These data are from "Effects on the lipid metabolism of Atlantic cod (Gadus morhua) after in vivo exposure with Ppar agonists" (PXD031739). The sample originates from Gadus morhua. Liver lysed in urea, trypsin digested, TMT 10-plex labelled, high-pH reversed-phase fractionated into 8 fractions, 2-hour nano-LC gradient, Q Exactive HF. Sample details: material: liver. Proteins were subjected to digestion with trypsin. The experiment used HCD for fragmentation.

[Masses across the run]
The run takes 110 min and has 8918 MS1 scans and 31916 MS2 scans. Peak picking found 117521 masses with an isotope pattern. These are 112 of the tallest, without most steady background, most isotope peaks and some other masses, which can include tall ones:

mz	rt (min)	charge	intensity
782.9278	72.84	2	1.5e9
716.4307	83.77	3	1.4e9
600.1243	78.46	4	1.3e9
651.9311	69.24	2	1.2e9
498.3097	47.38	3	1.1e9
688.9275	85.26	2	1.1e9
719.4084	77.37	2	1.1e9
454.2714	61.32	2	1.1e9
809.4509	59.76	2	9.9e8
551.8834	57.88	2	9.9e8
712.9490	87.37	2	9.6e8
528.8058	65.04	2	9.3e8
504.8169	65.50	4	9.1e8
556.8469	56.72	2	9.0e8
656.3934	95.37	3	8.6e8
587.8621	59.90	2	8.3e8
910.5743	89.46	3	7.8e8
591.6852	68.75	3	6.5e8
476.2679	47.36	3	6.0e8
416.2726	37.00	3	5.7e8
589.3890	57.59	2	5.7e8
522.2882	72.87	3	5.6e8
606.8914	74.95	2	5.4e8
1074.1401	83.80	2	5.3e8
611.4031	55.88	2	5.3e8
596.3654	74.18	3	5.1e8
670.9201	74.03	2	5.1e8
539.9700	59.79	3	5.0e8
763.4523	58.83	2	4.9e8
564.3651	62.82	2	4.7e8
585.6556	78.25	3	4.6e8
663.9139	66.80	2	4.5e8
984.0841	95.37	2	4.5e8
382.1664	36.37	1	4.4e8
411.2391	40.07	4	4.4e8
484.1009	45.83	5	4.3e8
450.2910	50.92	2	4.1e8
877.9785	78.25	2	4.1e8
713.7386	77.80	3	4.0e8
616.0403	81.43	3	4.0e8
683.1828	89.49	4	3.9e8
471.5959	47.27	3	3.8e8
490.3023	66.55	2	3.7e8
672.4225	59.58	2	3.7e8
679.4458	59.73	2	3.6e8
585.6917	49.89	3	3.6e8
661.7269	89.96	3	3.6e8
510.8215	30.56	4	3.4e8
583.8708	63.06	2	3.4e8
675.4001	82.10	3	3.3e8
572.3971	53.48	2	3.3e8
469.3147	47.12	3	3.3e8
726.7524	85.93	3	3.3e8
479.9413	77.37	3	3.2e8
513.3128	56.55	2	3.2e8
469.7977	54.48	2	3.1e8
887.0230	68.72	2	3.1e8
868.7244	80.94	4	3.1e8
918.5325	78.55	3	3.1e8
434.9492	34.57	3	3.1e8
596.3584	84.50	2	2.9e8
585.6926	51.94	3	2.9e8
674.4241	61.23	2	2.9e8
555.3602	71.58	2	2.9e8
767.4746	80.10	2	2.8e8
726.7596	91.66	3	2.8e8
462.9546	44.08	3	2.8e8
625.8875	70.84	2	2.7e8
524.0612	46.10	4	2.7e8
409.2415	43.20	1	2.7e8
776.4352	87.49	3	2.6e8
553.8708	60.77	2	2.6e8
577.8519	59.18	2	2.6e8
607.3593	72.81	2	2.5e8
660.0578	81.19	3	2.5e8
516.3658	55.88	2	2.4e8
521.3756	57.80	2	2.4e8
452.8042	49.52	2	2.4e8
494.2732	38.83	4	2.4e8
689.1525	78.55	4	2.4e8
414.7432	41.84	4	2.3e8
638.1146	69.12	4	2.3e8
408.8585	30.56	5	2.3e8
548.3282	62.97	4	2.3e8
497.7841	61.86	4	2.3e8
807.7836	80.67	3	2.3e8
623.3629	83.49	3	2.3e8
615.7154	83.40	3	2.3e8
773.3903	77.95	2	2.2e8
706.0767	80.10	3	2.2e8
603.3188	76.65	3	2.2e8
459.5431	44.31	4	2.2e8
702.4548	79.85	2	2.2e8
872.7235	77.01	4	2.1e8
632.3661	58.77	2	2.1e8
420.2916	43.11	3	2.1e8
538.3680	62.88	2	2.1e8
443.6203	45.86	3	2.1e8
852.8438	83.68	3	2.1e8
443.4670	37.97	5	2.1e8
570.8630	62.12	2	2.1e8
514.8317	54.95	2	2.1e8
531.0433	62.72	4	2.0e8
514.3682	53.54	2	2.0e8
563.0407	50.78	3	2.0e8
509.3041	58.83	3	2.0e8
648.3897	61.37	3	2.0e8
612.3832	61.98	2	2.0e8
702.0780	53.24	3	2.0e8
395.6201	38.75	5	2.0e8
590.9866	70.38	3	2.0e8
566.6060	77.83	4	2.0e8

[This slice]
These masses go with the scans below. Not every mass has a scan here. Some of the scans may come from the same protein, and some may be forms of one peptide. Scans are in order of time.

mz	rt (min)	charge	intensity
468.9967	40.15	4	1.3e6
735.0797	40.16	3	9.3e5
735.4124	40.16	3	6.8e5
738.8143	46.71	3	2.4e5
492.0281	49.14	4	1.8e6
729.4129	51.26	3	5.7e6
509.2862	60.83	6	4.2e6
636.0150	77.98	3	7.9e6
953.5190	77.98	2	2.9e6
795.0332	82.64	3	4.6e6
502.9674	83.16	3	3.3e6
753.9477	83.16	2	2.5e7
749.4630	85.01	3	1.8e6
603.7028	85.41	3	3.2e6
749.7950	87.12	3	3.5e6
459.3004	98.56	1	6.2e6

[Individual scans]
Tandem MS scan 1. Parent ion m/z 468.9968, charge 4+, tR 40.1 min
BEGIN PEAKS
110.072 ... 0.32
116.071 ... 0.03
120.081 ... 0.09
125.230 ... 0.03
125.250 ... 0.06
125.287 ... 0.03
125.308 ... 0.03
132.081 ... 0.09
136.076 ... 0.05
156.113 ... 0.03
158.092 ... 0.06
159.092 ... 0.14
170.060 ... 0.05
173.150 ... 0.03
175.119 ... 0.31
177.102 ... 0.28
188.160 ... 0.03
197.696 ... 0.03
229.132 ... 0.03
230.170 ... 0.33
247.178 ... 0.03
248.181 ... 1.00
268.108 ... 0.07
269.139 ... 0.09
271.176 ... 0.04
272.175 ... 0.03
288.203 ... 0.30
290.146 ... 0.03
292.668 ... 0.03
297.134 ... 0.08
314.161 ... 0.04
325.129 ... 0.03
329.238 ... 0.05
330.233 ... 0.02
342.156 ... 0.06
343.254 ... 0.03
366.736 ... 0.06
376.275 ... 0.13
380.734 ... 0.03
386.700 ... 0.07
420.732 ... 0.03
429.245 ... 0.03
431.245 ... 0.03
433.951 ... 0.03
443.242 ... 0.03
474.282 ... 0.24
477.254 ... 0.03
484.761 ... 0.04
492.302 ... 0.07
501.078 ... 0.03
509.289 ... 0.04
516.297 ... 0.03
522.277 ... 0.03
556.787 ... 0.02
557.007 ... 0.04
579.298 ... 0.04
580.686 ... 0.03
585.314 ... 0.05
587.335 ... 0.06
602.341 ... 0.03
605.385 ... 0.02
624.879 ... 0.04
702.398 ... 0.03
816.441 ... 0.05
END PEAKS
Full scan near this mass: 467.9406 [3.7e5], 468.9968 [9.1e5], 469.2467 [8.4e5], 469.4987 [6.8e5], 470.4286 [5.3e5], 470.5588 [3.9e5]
Annotation: y1 175.119, y2 288.203, y3 474.282, y4 602.341, b4^2 386.700, b5^2 443.242, b7^2 522.277, b8^2 579.298, y1-17 158.092, y2-17 271.176, y3-17^2 229.132, y4-17 585.314, b6-18^2 484.761, H immonium 110.072, F immonium 120.081, W immonium 159.092, cleaved tag 230.170
Ranking:
#1 [+229.1629]-FH[+57.0215]NSLTGNNQWIR [moderate, 70%]
#2 something unlisted [very low, 30%]

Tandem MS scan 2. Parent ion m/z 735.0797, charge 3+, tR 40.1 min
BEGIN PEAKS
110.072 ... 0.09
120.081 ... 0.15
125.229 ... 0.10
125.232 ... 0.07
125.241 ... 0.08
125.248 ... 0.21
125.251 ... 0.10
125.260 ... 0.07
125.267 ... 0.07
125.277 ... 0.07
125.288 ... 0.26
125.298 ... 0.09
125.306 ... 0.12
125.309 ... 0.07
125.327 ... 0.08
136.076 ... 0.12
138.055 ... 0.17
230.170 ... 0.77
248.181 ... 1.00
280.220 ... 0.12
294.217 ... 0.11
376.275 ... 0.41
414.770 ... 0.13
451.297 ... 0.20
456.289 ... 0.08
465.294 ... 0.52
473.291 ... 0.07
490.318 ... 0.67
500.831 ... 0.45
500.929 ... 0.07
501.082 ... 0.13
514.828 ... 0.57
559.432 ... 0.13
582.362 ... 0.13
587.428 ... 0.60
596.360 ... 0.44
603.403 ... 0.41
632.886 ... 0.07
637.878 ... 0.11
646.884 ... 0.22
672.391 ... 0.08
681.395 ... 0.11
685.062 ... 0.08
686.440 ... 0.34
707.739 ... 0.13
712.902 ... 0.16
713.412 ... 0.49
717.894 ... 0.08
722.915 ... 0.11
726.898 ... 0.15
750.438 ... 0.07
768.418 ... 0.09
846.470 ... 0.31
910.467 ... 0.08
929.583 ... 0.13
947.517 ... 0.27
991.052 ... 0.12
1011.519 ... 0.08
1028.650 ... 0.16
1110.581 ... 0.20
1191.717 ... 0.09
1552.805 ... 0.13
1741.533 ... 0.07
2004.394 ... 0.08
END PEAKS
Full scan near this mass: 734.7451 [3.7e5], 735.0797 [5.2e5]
Annotation: y1 376.275, y2 490.318, y3 603.403, y4 750.438, y5 910.467, y6 1011.519, b1 587.428, b1^2 294.217, b4^2 414.770, b5 929.583, b5^2 465.294, b6 1028.650, b6^2 514.828, b7 1191.717, b7^2 596.360, b8^2 646.884, b9^2 726.898, y2-17 473.291, y4-64 686.440, y5-64 846.470, y6-64 947.517, y7-64 1110.581, b5-18^2 456.289, b8-18^2 637.878, b9-18^2 717.894, a1 559.432, precursor-64^3 713.412, Y immonium 136.076, cleaved tag 230.170
Ranking:
#1 [+229.1629]-K[+229.1629]PGSTVYTC[+57.0215]M[+15.9949]LNK[+229.1629] via the M+1 peak [very high, 99%]

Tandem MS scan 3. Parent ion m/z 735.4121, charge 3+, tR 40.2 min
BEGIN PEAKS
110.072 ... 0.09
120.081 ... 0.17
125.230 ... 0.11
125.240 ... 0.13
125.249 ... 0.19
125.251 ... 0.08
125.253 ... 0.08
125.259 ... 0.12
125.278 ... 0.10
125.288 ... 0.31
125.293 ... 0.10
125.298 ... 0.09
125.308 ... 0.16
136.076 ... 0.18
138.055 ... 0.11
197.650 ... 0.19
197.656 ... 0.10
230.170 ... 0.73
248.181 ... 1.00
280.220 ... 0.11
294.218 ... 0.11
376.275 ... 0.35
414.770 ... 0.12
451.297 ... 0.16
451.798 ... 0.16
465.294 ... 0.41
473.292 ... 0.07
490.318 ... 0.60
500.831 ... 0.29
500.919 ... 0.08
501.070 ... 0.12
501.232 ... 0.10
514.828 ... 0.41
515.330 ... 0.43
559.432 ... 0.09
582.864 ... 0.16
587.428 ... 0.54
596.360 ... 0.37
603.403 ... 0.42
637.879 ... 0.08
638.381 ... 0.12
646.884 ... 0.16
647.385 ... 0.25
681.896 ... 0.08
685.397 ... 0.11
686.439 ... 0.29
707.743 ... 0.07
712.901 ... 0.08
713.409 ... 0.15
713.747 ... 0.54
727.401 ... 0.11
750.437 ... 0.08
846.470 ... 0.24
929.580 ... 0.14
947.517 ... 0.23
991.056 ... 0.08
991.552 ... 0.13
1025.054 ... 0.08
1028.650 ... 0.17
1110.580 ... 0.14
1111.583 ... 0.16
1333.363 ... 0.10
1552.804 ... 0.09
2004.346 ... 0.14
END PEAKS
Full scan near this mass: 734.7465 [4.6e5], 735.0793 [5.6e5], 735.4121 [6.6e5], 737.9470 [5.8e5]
Annotation: y1 376.275, y2 490.318, y3 603.403, y4 750.437, b1 587.428, b1^2 294.218, b4^2 414.770, b5 929.580, b5^2 465.294, b6 1028.650, b6^2 514.828, b7^2 596.360, b8^2 646.884, y2-17 473.292, y4-64 686.439, y5-64 846.470, y6-64 947.517, y7-64 1110.580, b8-18^2 637.879, a1 559.432, precursor-64^3 713.409, Y immonium 136.076, cleaved tag 230.170, b6^2 13C 515.330, b8-18^2 13C 638.381, b8^2 13C 647.385, precursor-64^3 13C 713.747, y7-64 13C 1111.583
Ranking:
#1 [+229.1629]-K[+229.1629]PGSTVYTC[+57.0215]M[+15.9949]LNK[+229.1629] via the M+2 peak [very high, 99%]

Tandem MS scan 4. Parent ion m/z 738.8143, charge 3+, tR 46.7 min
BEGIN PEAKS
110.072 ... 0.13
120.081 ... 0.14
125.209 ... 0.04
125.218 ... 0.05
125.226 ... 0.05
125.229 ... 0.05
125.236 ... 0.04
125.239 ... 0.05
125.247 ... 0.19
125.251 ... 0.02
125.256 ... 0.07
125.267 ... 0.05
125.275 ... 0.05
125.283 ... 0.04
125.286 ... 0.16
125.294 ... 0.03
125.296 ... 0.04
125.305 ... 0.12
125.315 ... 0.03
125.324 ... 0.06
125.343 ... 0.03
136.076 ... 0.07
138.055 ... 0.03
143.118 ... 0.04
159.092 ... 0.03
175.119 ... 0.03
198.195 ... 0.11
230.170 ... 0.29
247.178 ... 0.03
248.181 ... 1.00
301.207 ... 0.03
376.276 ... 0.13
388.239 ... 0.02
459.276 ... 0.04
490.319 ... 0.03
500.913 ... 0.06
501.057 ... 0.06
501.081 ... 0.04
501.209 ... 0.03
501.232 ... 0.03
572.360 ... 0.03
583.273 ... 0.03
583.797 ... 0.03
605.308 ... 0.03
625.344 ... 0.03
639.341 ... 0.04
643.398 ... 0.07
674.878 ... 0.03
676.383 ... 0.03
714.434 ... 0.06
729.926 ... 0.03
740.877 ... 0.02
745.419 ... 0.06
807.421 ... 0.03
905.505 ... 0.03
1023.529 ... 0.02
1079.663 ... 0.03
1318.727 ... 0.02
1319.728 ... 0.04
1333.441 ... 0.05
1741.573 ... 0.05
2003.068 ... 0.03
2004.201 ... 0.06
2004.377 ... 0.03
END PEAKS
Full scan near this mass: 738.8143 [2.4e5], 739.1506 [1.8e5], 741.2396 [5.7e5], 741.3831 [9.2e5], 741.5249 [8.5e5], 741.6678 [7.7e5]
Annotation: -
Ranking: unidentified

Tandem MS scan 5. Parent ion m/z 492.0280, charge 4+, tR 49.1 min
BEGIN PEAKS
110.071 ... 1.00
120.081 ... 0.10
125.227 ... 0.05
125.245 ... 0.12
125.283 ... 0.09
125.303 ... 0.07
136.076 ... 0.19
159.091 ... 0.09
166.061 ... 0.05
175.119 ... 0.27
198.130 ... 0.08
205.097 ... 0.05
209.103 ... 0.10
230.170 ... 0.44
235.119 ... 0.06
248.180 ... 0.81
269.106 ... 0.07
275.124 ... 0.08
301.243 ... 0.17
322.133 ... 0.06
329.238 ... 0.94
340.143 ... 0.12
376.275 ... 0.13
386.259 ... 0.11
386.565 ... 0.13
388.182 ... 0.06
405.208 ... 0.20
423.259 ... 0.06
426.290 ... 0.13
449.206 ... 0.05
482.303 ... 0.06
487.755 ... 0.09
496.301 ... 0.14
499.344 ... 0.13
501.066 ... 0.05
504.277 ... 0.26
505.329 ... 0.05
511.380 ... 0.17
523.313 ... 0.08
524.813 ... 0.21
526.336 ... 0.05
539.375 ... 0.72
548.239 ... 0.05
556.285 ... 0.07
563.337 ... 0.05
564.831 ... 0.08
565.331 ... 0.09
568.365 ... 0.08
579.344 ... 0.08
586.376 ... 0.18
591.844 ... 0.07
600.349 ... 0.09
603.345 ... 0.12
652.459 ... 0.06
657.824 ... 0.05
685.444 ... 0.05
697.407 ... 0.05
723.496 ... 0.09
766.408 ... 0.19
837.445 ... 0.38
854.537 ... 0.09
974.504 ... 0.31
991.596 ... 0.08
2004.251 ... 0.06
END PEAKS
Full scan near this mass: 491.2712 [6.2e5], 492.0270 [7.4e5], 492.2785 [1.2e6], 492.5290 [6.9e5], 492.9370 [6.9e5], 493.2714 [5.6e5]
Annotation: y1 175.119, y3 405.208, y4 504.277, y5 603.345, y6 766.408, y7 837.445, y8 974.504, y8^2 487.755, y9^2 556.285, b1 329.238, b2 426.290, b3 539.375, b4 652.459, b5 723.496, b6 854.537, b7 991.596, b7^2 496.301, b8^2 564.831, b9^2 600.349, y3-17 388.182, a1 301.243, a3 511.380, int(HA) 209.103, int(MH) 269.106, int(HH) 275.124, int(AMH) 340.143, H immonium 110.071, Y immonium 136.076, cleaved tag 230.170, b8^2 13C 565.331
Ranking:
#1 [+229.1629]-VPLIAMHHAYVVTER [very high, 99%]

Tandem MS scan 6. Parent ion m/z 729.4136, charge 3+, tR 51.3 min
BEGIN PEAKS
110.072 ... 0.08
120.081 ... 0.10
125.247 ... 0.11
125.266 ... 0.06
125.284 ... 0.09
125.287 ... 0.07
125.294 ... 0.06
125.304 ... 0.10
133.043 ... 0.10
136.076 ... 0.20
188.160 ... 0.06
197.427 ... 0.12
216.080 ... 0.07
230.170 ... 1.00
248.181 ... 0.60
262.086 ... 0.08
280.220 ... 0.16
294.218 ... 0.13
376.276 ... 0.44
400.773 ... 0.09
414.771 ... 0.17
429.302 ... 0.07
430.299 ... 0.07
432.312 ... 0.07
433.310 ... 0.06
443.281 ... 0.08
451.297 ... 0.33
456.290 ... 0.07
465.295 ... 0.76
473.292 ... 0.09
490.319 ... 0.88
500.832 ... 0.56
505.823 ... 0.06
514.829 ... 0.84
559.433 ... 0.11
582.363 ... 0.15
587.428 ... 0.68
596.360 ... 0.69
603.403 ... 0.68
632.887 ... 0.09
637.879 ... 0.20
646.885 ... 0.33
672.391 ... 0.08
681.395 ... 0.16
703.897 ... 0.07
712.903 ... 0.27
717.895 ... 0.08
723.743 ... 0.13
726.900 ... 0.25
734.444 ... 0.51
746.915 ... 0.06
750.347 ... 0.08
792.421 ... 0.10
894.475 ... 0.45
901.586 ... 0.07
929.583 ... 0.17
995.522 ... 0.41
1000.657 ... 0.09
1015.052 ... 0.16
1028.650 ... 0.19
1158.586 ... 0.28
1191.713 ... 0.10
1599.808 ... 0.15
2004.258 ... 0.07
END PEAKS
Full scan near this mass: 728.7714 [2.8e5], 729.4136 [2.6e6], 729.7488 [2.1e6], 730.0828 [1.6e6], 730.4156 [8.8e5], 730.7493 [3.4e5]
Annotation: y1 376.276, y2 490.319, y3 603.403, y4 734.444, y5 894.475, y6 995.522, y7 1158.586, y12 1599.808, b1 587.428, b1^2 294.218, b4^2 414.771, b5 929.583, b5^2 465.295, b6 1028.650, b6^2 514.829, b7 1191.713, b7^2 596.360, b8^2 646.885, b9^2 726.900, b10^2 792.421, y2-17 473.292, b5-18^2 456.290, b6-18^2 505.823, b8-18^2 637.879, b9-18^2 717.895, a1 559.433, a5 901.586, a6 1000.657, precursor-17^3 723.743, int(TC[+57.0215]) 262.086, C(cam) immonium 133.043, Y immonium 136.076, cleaved tag 230.170
Ranking:
#1 [+229.1629]-K[+229.1629]PGSTVYTC[+57.0215]MLNK[+229.1629] [very high, 99%]

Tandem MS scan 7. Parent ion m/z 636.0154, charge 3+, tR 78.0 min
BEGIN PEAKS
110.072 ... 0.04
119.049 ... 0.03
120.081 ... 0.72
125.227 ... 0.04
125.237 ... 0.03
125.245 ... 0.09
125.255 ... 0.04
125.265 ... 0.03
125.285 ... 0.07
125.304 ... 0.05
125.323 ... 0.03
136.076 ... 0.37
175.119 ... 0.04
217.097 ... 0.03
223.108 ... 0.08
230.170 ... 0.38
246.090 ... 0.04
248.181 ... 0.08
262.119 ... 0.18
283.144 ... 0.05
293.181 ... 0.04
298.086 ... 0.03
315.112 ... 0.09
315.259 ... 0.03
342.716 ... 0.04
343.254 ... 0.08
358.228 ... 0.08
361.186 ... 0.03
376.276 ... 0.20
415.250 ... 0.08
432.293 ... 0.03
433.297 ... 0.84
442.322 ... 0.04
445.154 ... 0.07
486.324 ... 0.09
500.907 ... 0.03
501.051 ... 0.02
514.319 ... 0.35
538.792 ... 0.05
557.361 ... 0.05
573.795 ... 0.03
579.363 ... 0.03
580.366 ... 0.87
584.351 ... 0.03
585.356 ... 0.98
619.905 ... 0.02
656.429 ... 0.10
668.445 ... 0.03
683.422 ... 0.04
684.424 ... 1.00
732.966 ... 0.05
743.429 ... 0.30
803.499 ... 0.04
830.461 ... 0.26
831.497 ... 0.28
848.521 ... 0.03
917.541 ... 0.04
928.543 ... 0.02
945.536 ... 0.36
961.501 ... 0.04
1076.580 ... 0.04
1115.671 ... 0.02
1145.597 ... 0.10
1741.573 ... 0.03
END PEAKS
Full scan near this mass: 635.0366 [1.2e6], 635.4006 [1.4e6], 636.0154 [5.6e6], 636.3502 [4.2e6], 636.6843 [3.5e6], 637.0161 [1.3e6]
Annotation: y1 376.276, y2 433.297, y3 580.366, y4 743.429, y5 830.461, y6 961.501, b1 358.228, b2 415.250, b3 514.319, b4 585.356, b5 684.424, b6 831.497, b7 945.536, b8 1076.580, b9-18 1145.597, a3 486.324, a4 557.361, a5 656.429, a6 803.499, a7 917.541, int(NM) 246.090, int(FN) 262.119, int(VFN) 361.186, F immonium 120.081, Y immonium 136.076, cleaved tag 230.170
Ranking:
#1 [+229.1629]-QGVAVFNMSYFGK[+229.1629] [very high, 99%]

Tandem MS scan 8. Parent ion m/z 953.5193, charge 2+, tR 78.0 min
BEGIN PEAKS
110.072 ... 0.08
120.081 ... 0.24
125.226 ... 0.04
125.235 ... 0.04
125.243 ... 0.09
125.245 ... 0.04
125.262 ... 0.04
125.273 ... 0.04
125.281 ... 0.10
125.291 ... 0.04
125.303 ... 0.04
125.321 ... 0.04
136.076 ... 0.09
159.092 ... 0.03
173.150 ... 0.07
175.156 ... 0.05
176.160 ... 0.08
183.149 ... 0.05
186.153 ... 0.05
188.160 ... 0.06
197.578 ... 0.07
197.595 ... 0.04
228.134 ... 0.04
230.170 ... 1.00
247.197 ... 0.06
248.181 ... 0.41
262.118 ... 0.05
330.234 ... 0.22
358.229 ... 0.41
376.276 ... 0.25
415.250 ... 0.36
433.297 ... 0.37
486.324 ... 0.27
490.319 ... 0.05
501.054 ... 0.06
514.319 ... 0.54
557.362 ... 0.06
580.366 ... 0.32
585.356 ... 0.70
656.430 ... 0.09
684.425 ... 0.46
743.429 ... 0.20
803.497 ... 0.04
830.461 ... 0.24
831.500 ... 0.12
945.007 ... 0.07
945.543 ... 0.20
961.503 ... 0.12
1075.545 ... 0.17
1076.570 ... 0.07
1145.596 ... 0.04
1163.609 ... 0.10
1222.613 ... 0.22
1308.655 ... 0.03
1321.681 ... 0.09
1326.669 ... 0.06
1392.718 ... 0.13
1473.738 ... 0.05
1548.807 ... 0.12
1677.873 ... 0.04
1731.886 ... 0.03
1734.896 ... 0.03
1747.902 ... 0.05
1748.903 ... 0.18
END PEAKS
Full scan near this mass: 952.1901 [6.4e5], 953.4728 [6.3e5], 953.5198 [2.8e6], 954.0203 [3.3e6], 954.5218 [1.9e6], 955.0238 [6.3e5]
Same neutral mass as scan 7, at another charge and at about the same time. Recurring here: scan 7's b7, b8, y1, y2, y3, y4, y5 and y6.
Annotation: y1 376.276, y2 433.297, y3 580.366, y4 743.429, y5 830.461, y6 961.503, y7 1075.545, y8 1222.613, y9 1321.681, y10 1392.718, y12 1548.807, b1 358.229, b2 415.250, b3 514.319, b4 585.356, b5 684.425, b6 831.500, b7 945.543, b8 1076.570, b9 1163.609, b10 1326.669, b11 1473.738, b9-18 1145.596, b10-18 1308.655, a1 330.234, a3 486.324, a4 557.362, a5 656.430, a6 803.497, precursor-17^2 945.007, int(GVA) 228.134, int(FN) 262.118, F immonium 120.081, Y immonium 136.076, cleaved tag 230.170
Ranking:
#1 [+229.1629]-QGVAVFNMSYFGK[+229.1629] [very high, 99%]

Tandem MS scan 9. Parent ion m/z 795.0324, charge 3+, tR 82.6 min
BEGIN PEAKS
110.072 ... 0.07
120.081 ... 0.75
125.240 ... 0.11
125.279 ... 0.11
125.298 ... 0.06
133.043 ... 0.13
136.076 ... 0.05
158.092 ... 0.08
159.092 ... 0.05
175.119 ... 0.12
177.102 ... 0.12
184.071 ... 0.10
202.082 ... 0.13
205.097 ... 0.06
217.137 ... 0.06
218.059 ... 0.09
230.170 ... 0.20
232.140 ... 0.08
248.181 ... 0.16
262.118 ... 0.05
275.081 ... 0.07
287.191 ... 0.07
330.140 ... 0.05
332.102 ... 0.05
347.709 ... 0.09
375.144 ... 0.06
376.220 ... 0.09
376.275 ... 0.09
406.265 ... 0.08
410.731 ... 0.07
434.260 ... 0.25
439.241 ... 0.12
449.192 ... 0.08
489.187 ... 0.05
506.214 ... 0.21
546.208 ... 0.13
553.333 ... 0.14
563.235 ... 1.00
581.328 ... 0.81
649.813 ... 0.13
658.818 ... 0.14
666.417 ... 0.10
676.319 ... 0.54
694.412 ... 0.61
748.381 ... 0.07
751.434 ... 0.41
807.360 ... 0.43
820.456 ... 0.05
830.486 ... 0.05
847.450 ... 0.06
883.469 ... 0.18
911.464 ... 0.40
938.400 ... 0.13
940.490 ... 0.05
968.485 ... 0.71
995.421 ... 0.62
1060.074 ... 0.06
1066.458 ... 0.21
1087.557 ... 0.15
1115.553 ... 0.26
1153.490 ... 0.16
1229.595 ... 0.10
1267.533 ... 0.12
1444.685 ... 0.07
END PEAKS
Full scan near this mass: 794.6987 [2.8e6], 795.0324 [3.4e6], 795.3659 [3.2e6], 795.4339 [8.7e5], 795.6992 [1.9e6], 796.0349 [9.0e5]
Annotation: y1 175.119, y2 232.140, y4 449.192, y5 506.214, y6 563.235, y7 676.319, y8 807.360, y9 938.400, y10 995.421, y11 1066.458, y12 1153.490, y13 1267.533, b1 287.191, b2 434.260, b3 581.328, b4 694.412, b5 751.434, b6 911.464, b7 968.485, b8 1115.553, b9 1229.595, b12 1444.685, y1-17 158.092, y3-17 375.144, y5-17 489.187, y6-17 546.208, a2 406.265, a3 553.333, a4 666.417, a6 883.469, a7 940.490, a8 1087.557, int(GF-28) 177.102, int(NS-18) 184.071, int(NS) 202.082, int(GF) 205.097, int(GC[+57.0215]) 218.059, int(FN) 262.118, int(GC[+57.0215]G) 275.081, int(NSAG) 330.140, int(GGGC[+57.0215]) 332.102, F immonium 120.081, C(cam) immonium 133.043, cleaved tag 230.170
Ranking:
#1 [+229.1629]-GFFLGC[+57.0215]GFNSAGMMLGGGC[+57.0215]GR via the M+1 peak [very high, 99%]

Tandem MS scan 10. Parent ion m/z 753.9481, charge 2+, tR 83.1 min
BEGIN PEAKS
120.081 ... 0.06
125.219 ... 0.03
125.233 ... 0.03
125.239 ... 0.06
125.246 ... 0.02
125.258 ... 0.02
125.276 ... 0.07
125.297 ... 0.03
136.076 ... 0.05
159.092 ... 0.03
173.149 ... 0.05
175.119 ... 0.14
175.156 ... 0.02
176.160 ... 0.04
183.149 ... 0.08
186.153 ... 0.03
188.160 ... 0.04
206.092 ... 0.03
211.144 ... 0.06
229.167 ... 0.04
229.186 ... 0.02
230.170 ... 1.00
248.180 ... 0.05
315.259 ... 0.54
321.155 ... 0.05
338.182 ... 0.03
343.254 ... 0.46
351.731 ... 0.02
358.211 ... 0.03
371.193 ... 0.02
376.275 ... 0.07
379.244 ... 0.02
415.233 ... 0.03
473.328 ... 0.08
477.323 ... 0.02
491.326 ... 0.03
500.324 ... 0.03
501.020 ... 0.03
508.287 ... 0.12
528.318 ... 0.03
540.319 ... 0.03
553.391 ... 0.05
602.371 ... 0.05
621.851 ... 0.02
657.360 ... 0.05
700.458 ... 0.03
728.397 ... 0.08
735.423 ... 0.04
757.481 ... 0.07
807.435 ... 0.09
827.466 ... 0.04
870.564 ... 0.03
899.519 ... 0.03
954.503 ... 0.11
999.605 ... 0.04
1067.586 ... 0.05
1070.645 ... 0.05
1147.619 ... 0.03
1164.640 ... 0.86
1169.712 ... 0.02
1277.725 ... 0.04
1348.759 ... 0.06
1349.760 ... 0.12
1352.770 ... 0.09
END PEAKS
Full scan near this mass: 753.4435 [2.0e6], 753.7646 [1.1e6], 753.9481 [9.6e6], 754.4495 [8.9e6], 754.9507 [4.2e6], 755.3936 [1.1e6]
Annotation: y1 175.119, y2 338.182, y4 508.287, y7 807.435, y8 954.503, y9 1067.586, y10 1164.640, b1 343.254, b3 553.391, b4 700.458, b5 757.481, b6 870.564, b7 999.605, b8 1070.645, b9 1169.712, y2-17 321.155, y10-17 1147.619, a1 315.259, int(PL-28) 183.149, int(PL) 211.144, int(PLF) 358.211, int(GLEA) 371.193, int(PLFG) 415.233, int(PLFGL) 528.318, int(PLFGLE) 657.360, F immonium 120.081, Y immonium 136.076, cleaved tag 230.170
Ranking:
#1 [+229.1629]-IPLFGLEAVYR [very high, 99%]

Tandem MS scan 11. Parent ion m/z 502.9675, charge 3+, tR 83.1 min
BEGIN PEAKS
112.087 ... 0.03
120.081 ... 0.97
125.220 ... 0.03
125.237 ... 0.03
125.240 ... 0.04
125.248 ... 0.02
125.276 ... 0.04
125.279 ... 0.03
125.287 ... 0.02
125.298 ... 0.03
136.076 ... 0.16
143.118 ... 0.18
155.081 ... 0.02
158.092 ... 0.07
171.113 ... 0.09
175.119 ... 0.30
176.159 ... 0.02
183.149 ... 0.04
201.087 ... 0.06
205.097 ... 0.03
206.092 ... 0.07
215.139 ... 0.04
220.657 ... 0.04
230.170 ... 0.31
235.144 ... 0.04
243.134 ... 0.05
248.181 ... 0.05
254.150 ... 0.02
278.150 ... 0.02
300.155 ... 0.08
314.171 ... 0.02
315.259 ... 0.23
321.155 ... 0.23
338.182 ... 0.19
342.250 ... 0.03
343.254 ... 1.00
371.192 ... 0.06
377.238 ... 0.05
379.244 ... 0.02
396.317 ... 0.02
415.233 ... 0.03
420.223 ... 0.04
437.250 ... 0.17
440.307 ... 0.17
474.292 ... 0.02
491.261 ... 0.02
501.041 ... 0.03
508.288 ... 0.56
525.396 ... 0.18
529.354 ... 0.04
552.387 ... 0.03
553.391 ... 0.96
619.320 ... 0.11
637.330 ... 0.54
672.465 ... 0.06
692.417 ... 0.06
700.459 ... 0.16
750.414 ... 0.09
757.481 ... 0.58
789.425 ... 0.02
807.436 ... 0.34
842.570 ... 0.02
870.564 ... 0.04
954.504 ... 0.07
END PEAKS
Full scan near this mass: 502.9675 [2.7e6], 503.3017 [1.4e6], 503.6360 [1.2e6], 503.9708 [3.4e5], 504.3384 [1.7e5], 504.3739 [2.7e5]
Same neutral mass as scan 10, in a different charge state and at about the same time. The peaks in common include that scan's b4, b5, b6, y1, y2, y4, y7 and y8.
Annotation: y1 175.119, y2 338.182, y3 437.250, y4 508.288, y5 637.330, y6 750.414, y7 807.436, y8 954.504, b1 343.254, b2 440.307, b3 553.391, b4 700.459, b5 757.481, b6 870.564, y1-17 158.092, y2-17 321.155, y3-17 420.223, y4-17 491.261, y5-18 619.320, y7-18 789.425, a1 315.259, a3 525.396, a4 672.465, a6 842.570, int(GL-28) 143.118, int(GL) 171.113, int(EA) 201.087, int(FG) 205.097, int(LE-28) 215.139, int(LE) 243.134, int(GLE) 300.155, int(LEA) 314.171, int(GLEA) 371.192, int(PLFG) 415.233, R-17 immonium 112.087, F immonium 120.081, Y immonium 136.076, cleaved tag 230.170
Ranking:
#1 [+229.1629]-IPLFGLEAVYR [very high, 99%]

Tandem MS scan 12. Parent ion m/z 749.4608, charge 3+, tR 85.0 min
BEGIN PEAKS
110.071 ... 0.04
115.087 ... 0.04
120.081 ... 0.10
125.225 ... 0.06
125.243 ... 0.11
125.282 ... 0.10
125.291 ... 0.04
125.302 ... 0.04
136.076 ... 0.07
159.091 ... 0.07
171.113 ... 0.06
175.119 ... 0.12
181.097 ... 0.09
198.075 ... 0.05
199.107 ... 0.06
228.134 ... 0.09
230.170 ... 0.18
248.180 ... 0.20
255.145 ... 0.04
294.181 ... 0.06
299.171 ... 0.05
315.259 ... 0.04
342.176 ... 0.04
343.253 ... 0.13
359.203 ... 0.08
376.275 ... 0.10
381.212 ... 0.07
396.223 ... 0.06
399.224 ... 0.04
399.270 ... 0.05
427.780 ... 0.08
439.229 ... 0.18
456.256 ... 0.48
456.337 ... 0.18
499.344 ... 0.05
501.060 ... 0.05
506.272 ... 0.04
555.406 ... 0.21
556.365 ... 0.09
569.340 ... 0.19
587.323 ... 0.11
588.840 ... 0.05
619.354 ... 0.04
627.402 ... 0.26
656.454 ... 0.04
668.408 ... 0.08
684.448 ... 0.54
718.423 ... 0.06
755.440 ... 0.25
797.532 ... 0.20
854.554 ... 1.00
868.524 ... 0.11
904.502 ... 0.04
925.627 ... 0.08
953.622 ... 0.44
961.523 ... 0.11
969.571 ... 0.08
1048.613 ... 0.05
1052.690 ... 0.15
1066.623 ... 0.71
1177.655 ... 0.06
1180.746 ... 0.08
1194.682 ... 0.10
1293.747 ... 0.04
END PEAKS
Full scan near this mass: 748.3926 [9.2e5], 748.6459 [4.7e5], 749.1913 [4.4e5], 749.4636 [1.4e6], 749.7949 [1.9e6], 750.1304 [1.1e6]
Annotation: y1 175.119, y3 359.203, y4 456.256, y5 569.340, y6 668.408, y7 755.440, y8 868.524, y9 969.571, y10 1066.623, y11 1194.682, y12 1293.747, b1 343.253, b2 456.337, b4 684.448, b5 797.532, b6 854.554, b7 953.622, b8 1052.690, b9 1180.746, y3-17 342.176, y4-17 439.229, y10-18 1048.613, y11-17 1177.655, y11-18^2 588.840, a1 315.259, a4 656.454, a7 925.627, int(LG) 171.113, int(PT-18) 181.097, int(PT) 199.107, int(VQ) 228.134, int(IDLG) 399.224, cleaved tag 230.170
Ranking:
#1 [+229.1629]-LIIDLGVVQPTLSVLPPSR [very high, 99%]
Apparently also in the isolation window: [+229.1629]-VAVGAPC[+57.0215]C[+57.0215]ELGWVLFSPR/3 at m/z 749.73, with b3 499.344, y4 506.272, b4 556.365, y5 619.354, b5 627.402, y6 718.423, y7 904.502, y8 961.523

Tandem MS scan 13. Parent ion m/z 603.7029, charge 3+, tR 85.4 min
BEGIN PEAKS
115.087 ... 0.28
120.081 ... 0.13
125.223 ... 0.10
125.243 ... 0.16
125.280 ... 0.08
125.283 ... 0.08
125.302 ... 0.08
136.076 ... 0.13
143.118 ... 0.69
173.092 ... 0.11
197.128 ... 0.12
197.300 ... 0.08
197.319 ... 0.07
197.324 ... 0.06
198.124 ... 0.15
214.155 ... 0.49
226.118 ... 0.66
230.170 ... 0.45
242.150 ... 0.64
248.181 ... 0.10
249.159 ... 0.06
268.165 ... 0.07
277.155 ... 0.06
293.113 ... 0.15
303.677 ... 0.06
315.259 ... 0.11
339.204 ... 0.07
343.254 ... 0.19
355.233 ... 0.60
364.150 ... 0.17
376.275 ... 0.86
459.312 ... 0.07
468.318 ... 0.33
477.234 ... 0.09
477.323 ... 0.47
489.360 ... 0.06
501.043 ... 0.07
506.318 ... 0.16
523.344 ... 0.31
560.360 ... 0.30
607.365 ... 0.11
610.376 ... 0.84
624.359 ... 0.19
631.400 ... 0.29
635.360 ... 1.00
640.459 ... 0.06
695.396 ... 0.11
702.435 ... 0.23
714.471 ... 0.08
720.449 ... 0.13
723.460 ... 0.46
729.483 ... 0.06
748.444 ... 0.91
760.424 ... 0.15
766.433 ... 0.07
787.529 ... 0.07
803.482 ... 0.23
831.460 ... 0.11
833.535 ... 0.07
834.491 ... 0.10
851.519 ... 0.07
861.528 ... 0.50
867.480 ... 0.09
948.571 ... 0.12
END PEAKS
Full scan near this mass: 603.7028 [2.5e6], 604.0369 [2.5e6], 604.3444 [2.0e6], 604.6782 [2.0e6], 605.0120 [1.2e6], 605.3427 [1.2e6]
Annotation: y1 376.275, y2 523.344, y3 610.376, y4 723.460, y5 851.519, y6 948.571, b1 343.254, b2 506.318, b3 635.360, b4 748.444, b5 861.528, y5-17 834.491, a1 315.259, a3 607.365, a4 720.449, a5 833.535, int(PQ-28) 198.124, int(QI-28) 214.155, int(PQ) 226.118, int(QI) 242.150, int(YE) 293.113, int(LPQ) 339.204, F immonium 120.081, Y immonium 136.076, cleaved tag 230.170
Ranking:
#1 [+229.1629]-IYELLPQISFK[+229.1629] [very high, 99%]

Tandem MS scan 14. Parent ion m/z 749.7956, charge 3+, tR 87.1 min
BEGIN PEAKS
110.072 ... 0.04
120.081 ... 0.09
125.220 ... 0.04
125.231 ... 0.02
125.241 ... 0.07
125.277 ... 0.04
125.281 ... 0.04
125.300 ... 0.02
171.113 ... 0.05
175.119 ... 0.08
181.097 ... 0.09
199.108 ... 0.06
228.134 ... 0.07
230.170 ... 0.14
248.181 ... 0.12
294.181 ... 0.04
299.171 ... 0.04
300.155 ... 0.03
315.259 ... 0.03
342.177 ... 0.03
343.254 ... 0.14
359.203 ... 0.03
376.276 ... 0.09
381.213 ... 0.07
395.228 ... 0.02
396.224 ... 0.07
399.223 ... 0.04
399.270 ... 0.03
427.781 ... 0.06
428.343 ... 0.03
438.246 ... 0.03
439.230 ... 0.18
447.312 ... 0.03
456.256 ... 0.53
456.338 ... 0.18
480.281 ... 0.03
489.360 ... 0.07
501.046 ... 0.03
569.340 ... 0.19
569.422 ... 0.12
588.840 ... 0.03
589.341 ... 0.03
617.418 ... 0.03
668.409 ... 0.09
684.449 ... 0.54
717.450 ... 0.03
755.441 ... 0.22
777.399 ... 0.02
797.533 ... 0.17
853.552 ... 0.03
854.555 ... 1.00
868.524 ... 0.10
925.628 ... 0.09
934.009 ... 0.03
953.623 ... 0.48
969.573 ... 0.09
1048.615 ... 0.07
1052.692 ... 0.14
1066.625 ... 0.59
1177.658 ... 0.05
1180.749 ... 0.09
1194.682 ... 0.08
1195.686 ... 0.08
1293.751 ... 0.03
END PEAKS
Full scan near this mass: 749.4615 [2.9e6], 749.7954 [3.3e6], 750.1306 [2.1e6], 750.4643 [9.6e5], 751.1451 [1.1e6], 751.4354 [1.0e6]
Annotation: y1 175.119, y3 359.203, y4 456.256, y5 569.340, y6 668.409, y7 755.441, y8 868.524, y9 969.573, y10 1066.625, y11 1194.682, y12 1293.751, b1 343.254, b2 456.338, b3 569.422, b4 684.449, b5 797.533, b6 854.555, b7 953.623, b8 1052.692, b9 1180.749, y3-17 342.177, y4-18 438.246, y4-17 439.230, y10-18 1048.615, y11-17 1177.658, y11-18^2 588.840, a1 315.259, a2 428.343, a7 925.628, int(LG) 171.113, int(PT-18) 181.097, int(PT) 199.108, int(VQ) 228.134, int(LPPS) 395.228, int(IDLG) 399.223, cleaved tag 230.170, y11-18^2 13C 589.341, y11 13C 1195.686
Ranking:
#1 [+229.1629]-LIIDLGVVQPTLSVLPPSR via the M+1 peak [very high, 99%]

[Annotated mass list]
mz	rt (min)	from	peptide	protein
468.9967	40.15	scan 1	[+229.1629]-FH[+57.0215]NSLTGNNQWIR (uncertain)	SARDH, if the peptide is right
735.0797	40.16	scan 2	[+229.1629]-K[+229.1629]PGSTVYTC[+57.0215]M[+15.9949]LNK[+229.1629] via the M+1 peak	SARDH
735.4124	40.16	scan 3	[+229.1629]-K[+229.1629]PGSTVYTC[+57.0215]M[+15.9949]LNK[+229.1629] via the M+2 peak	SARDH
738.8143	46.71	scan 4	unassigned	-
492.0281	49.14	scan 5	[+229.1629]-VPLIAMHHAYVVTER	SARDH
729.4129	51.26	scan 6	[+229.1629]-K[+229.1629]PGSTVYTC[+57.0215]MLNK[+229.1629]	SARDH
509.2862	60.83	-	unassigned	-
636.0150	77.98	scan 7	[+229.1629]-QGVAVFNMSYFGK[+229.1629]	SARDH
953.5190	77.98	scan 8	[+229.1629]-QGVAVFNMSYFGK[+229.1629]	SARDH
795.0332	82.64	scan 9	[+229.1629]-GFFLGC[+57.0215]GFNSAGMMLGGGC[+57.0215]GR via the M+1 peak	SARDH
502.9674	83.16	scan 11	[+229.1629]-IPLFGLEAVYR	SARDH
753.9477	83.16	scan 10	[+229.1629]-IPLFGLEAVYR	SARDH
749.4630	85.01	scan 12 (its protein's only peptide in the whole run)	[+229.1629]-LIIDLGVVQPTLSVLPPSR	Ig-like domain-containing protein (A0A8C5BWI9) (rests on one peptide)
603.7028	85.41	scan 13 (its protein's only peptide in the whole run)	[+229.1629]-IYELLPQISFK[+229.1629]	EIF4E3 (rests on one peptide)
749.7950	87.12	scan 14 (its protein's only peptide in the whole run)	[+229.1629]-LIIDLGVVQPTLSVLPPSR via the M+1 peak	Ig-like domain-containing protein (A0A8C5BWI9) (rests on one peptide)
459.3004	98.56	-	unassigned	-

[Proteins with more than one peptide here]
- Scans 2, 3, 5, 6, 7, 8, 9, 10 and 11: 5 peptides of Sarcosine dehydrogenase (SARDH, A0A8C5FC14). These scans cover residues 312-326, 428-448, 592-604, 627-639 and 860-870 of its 944 residues. Scan 1 may belong here too.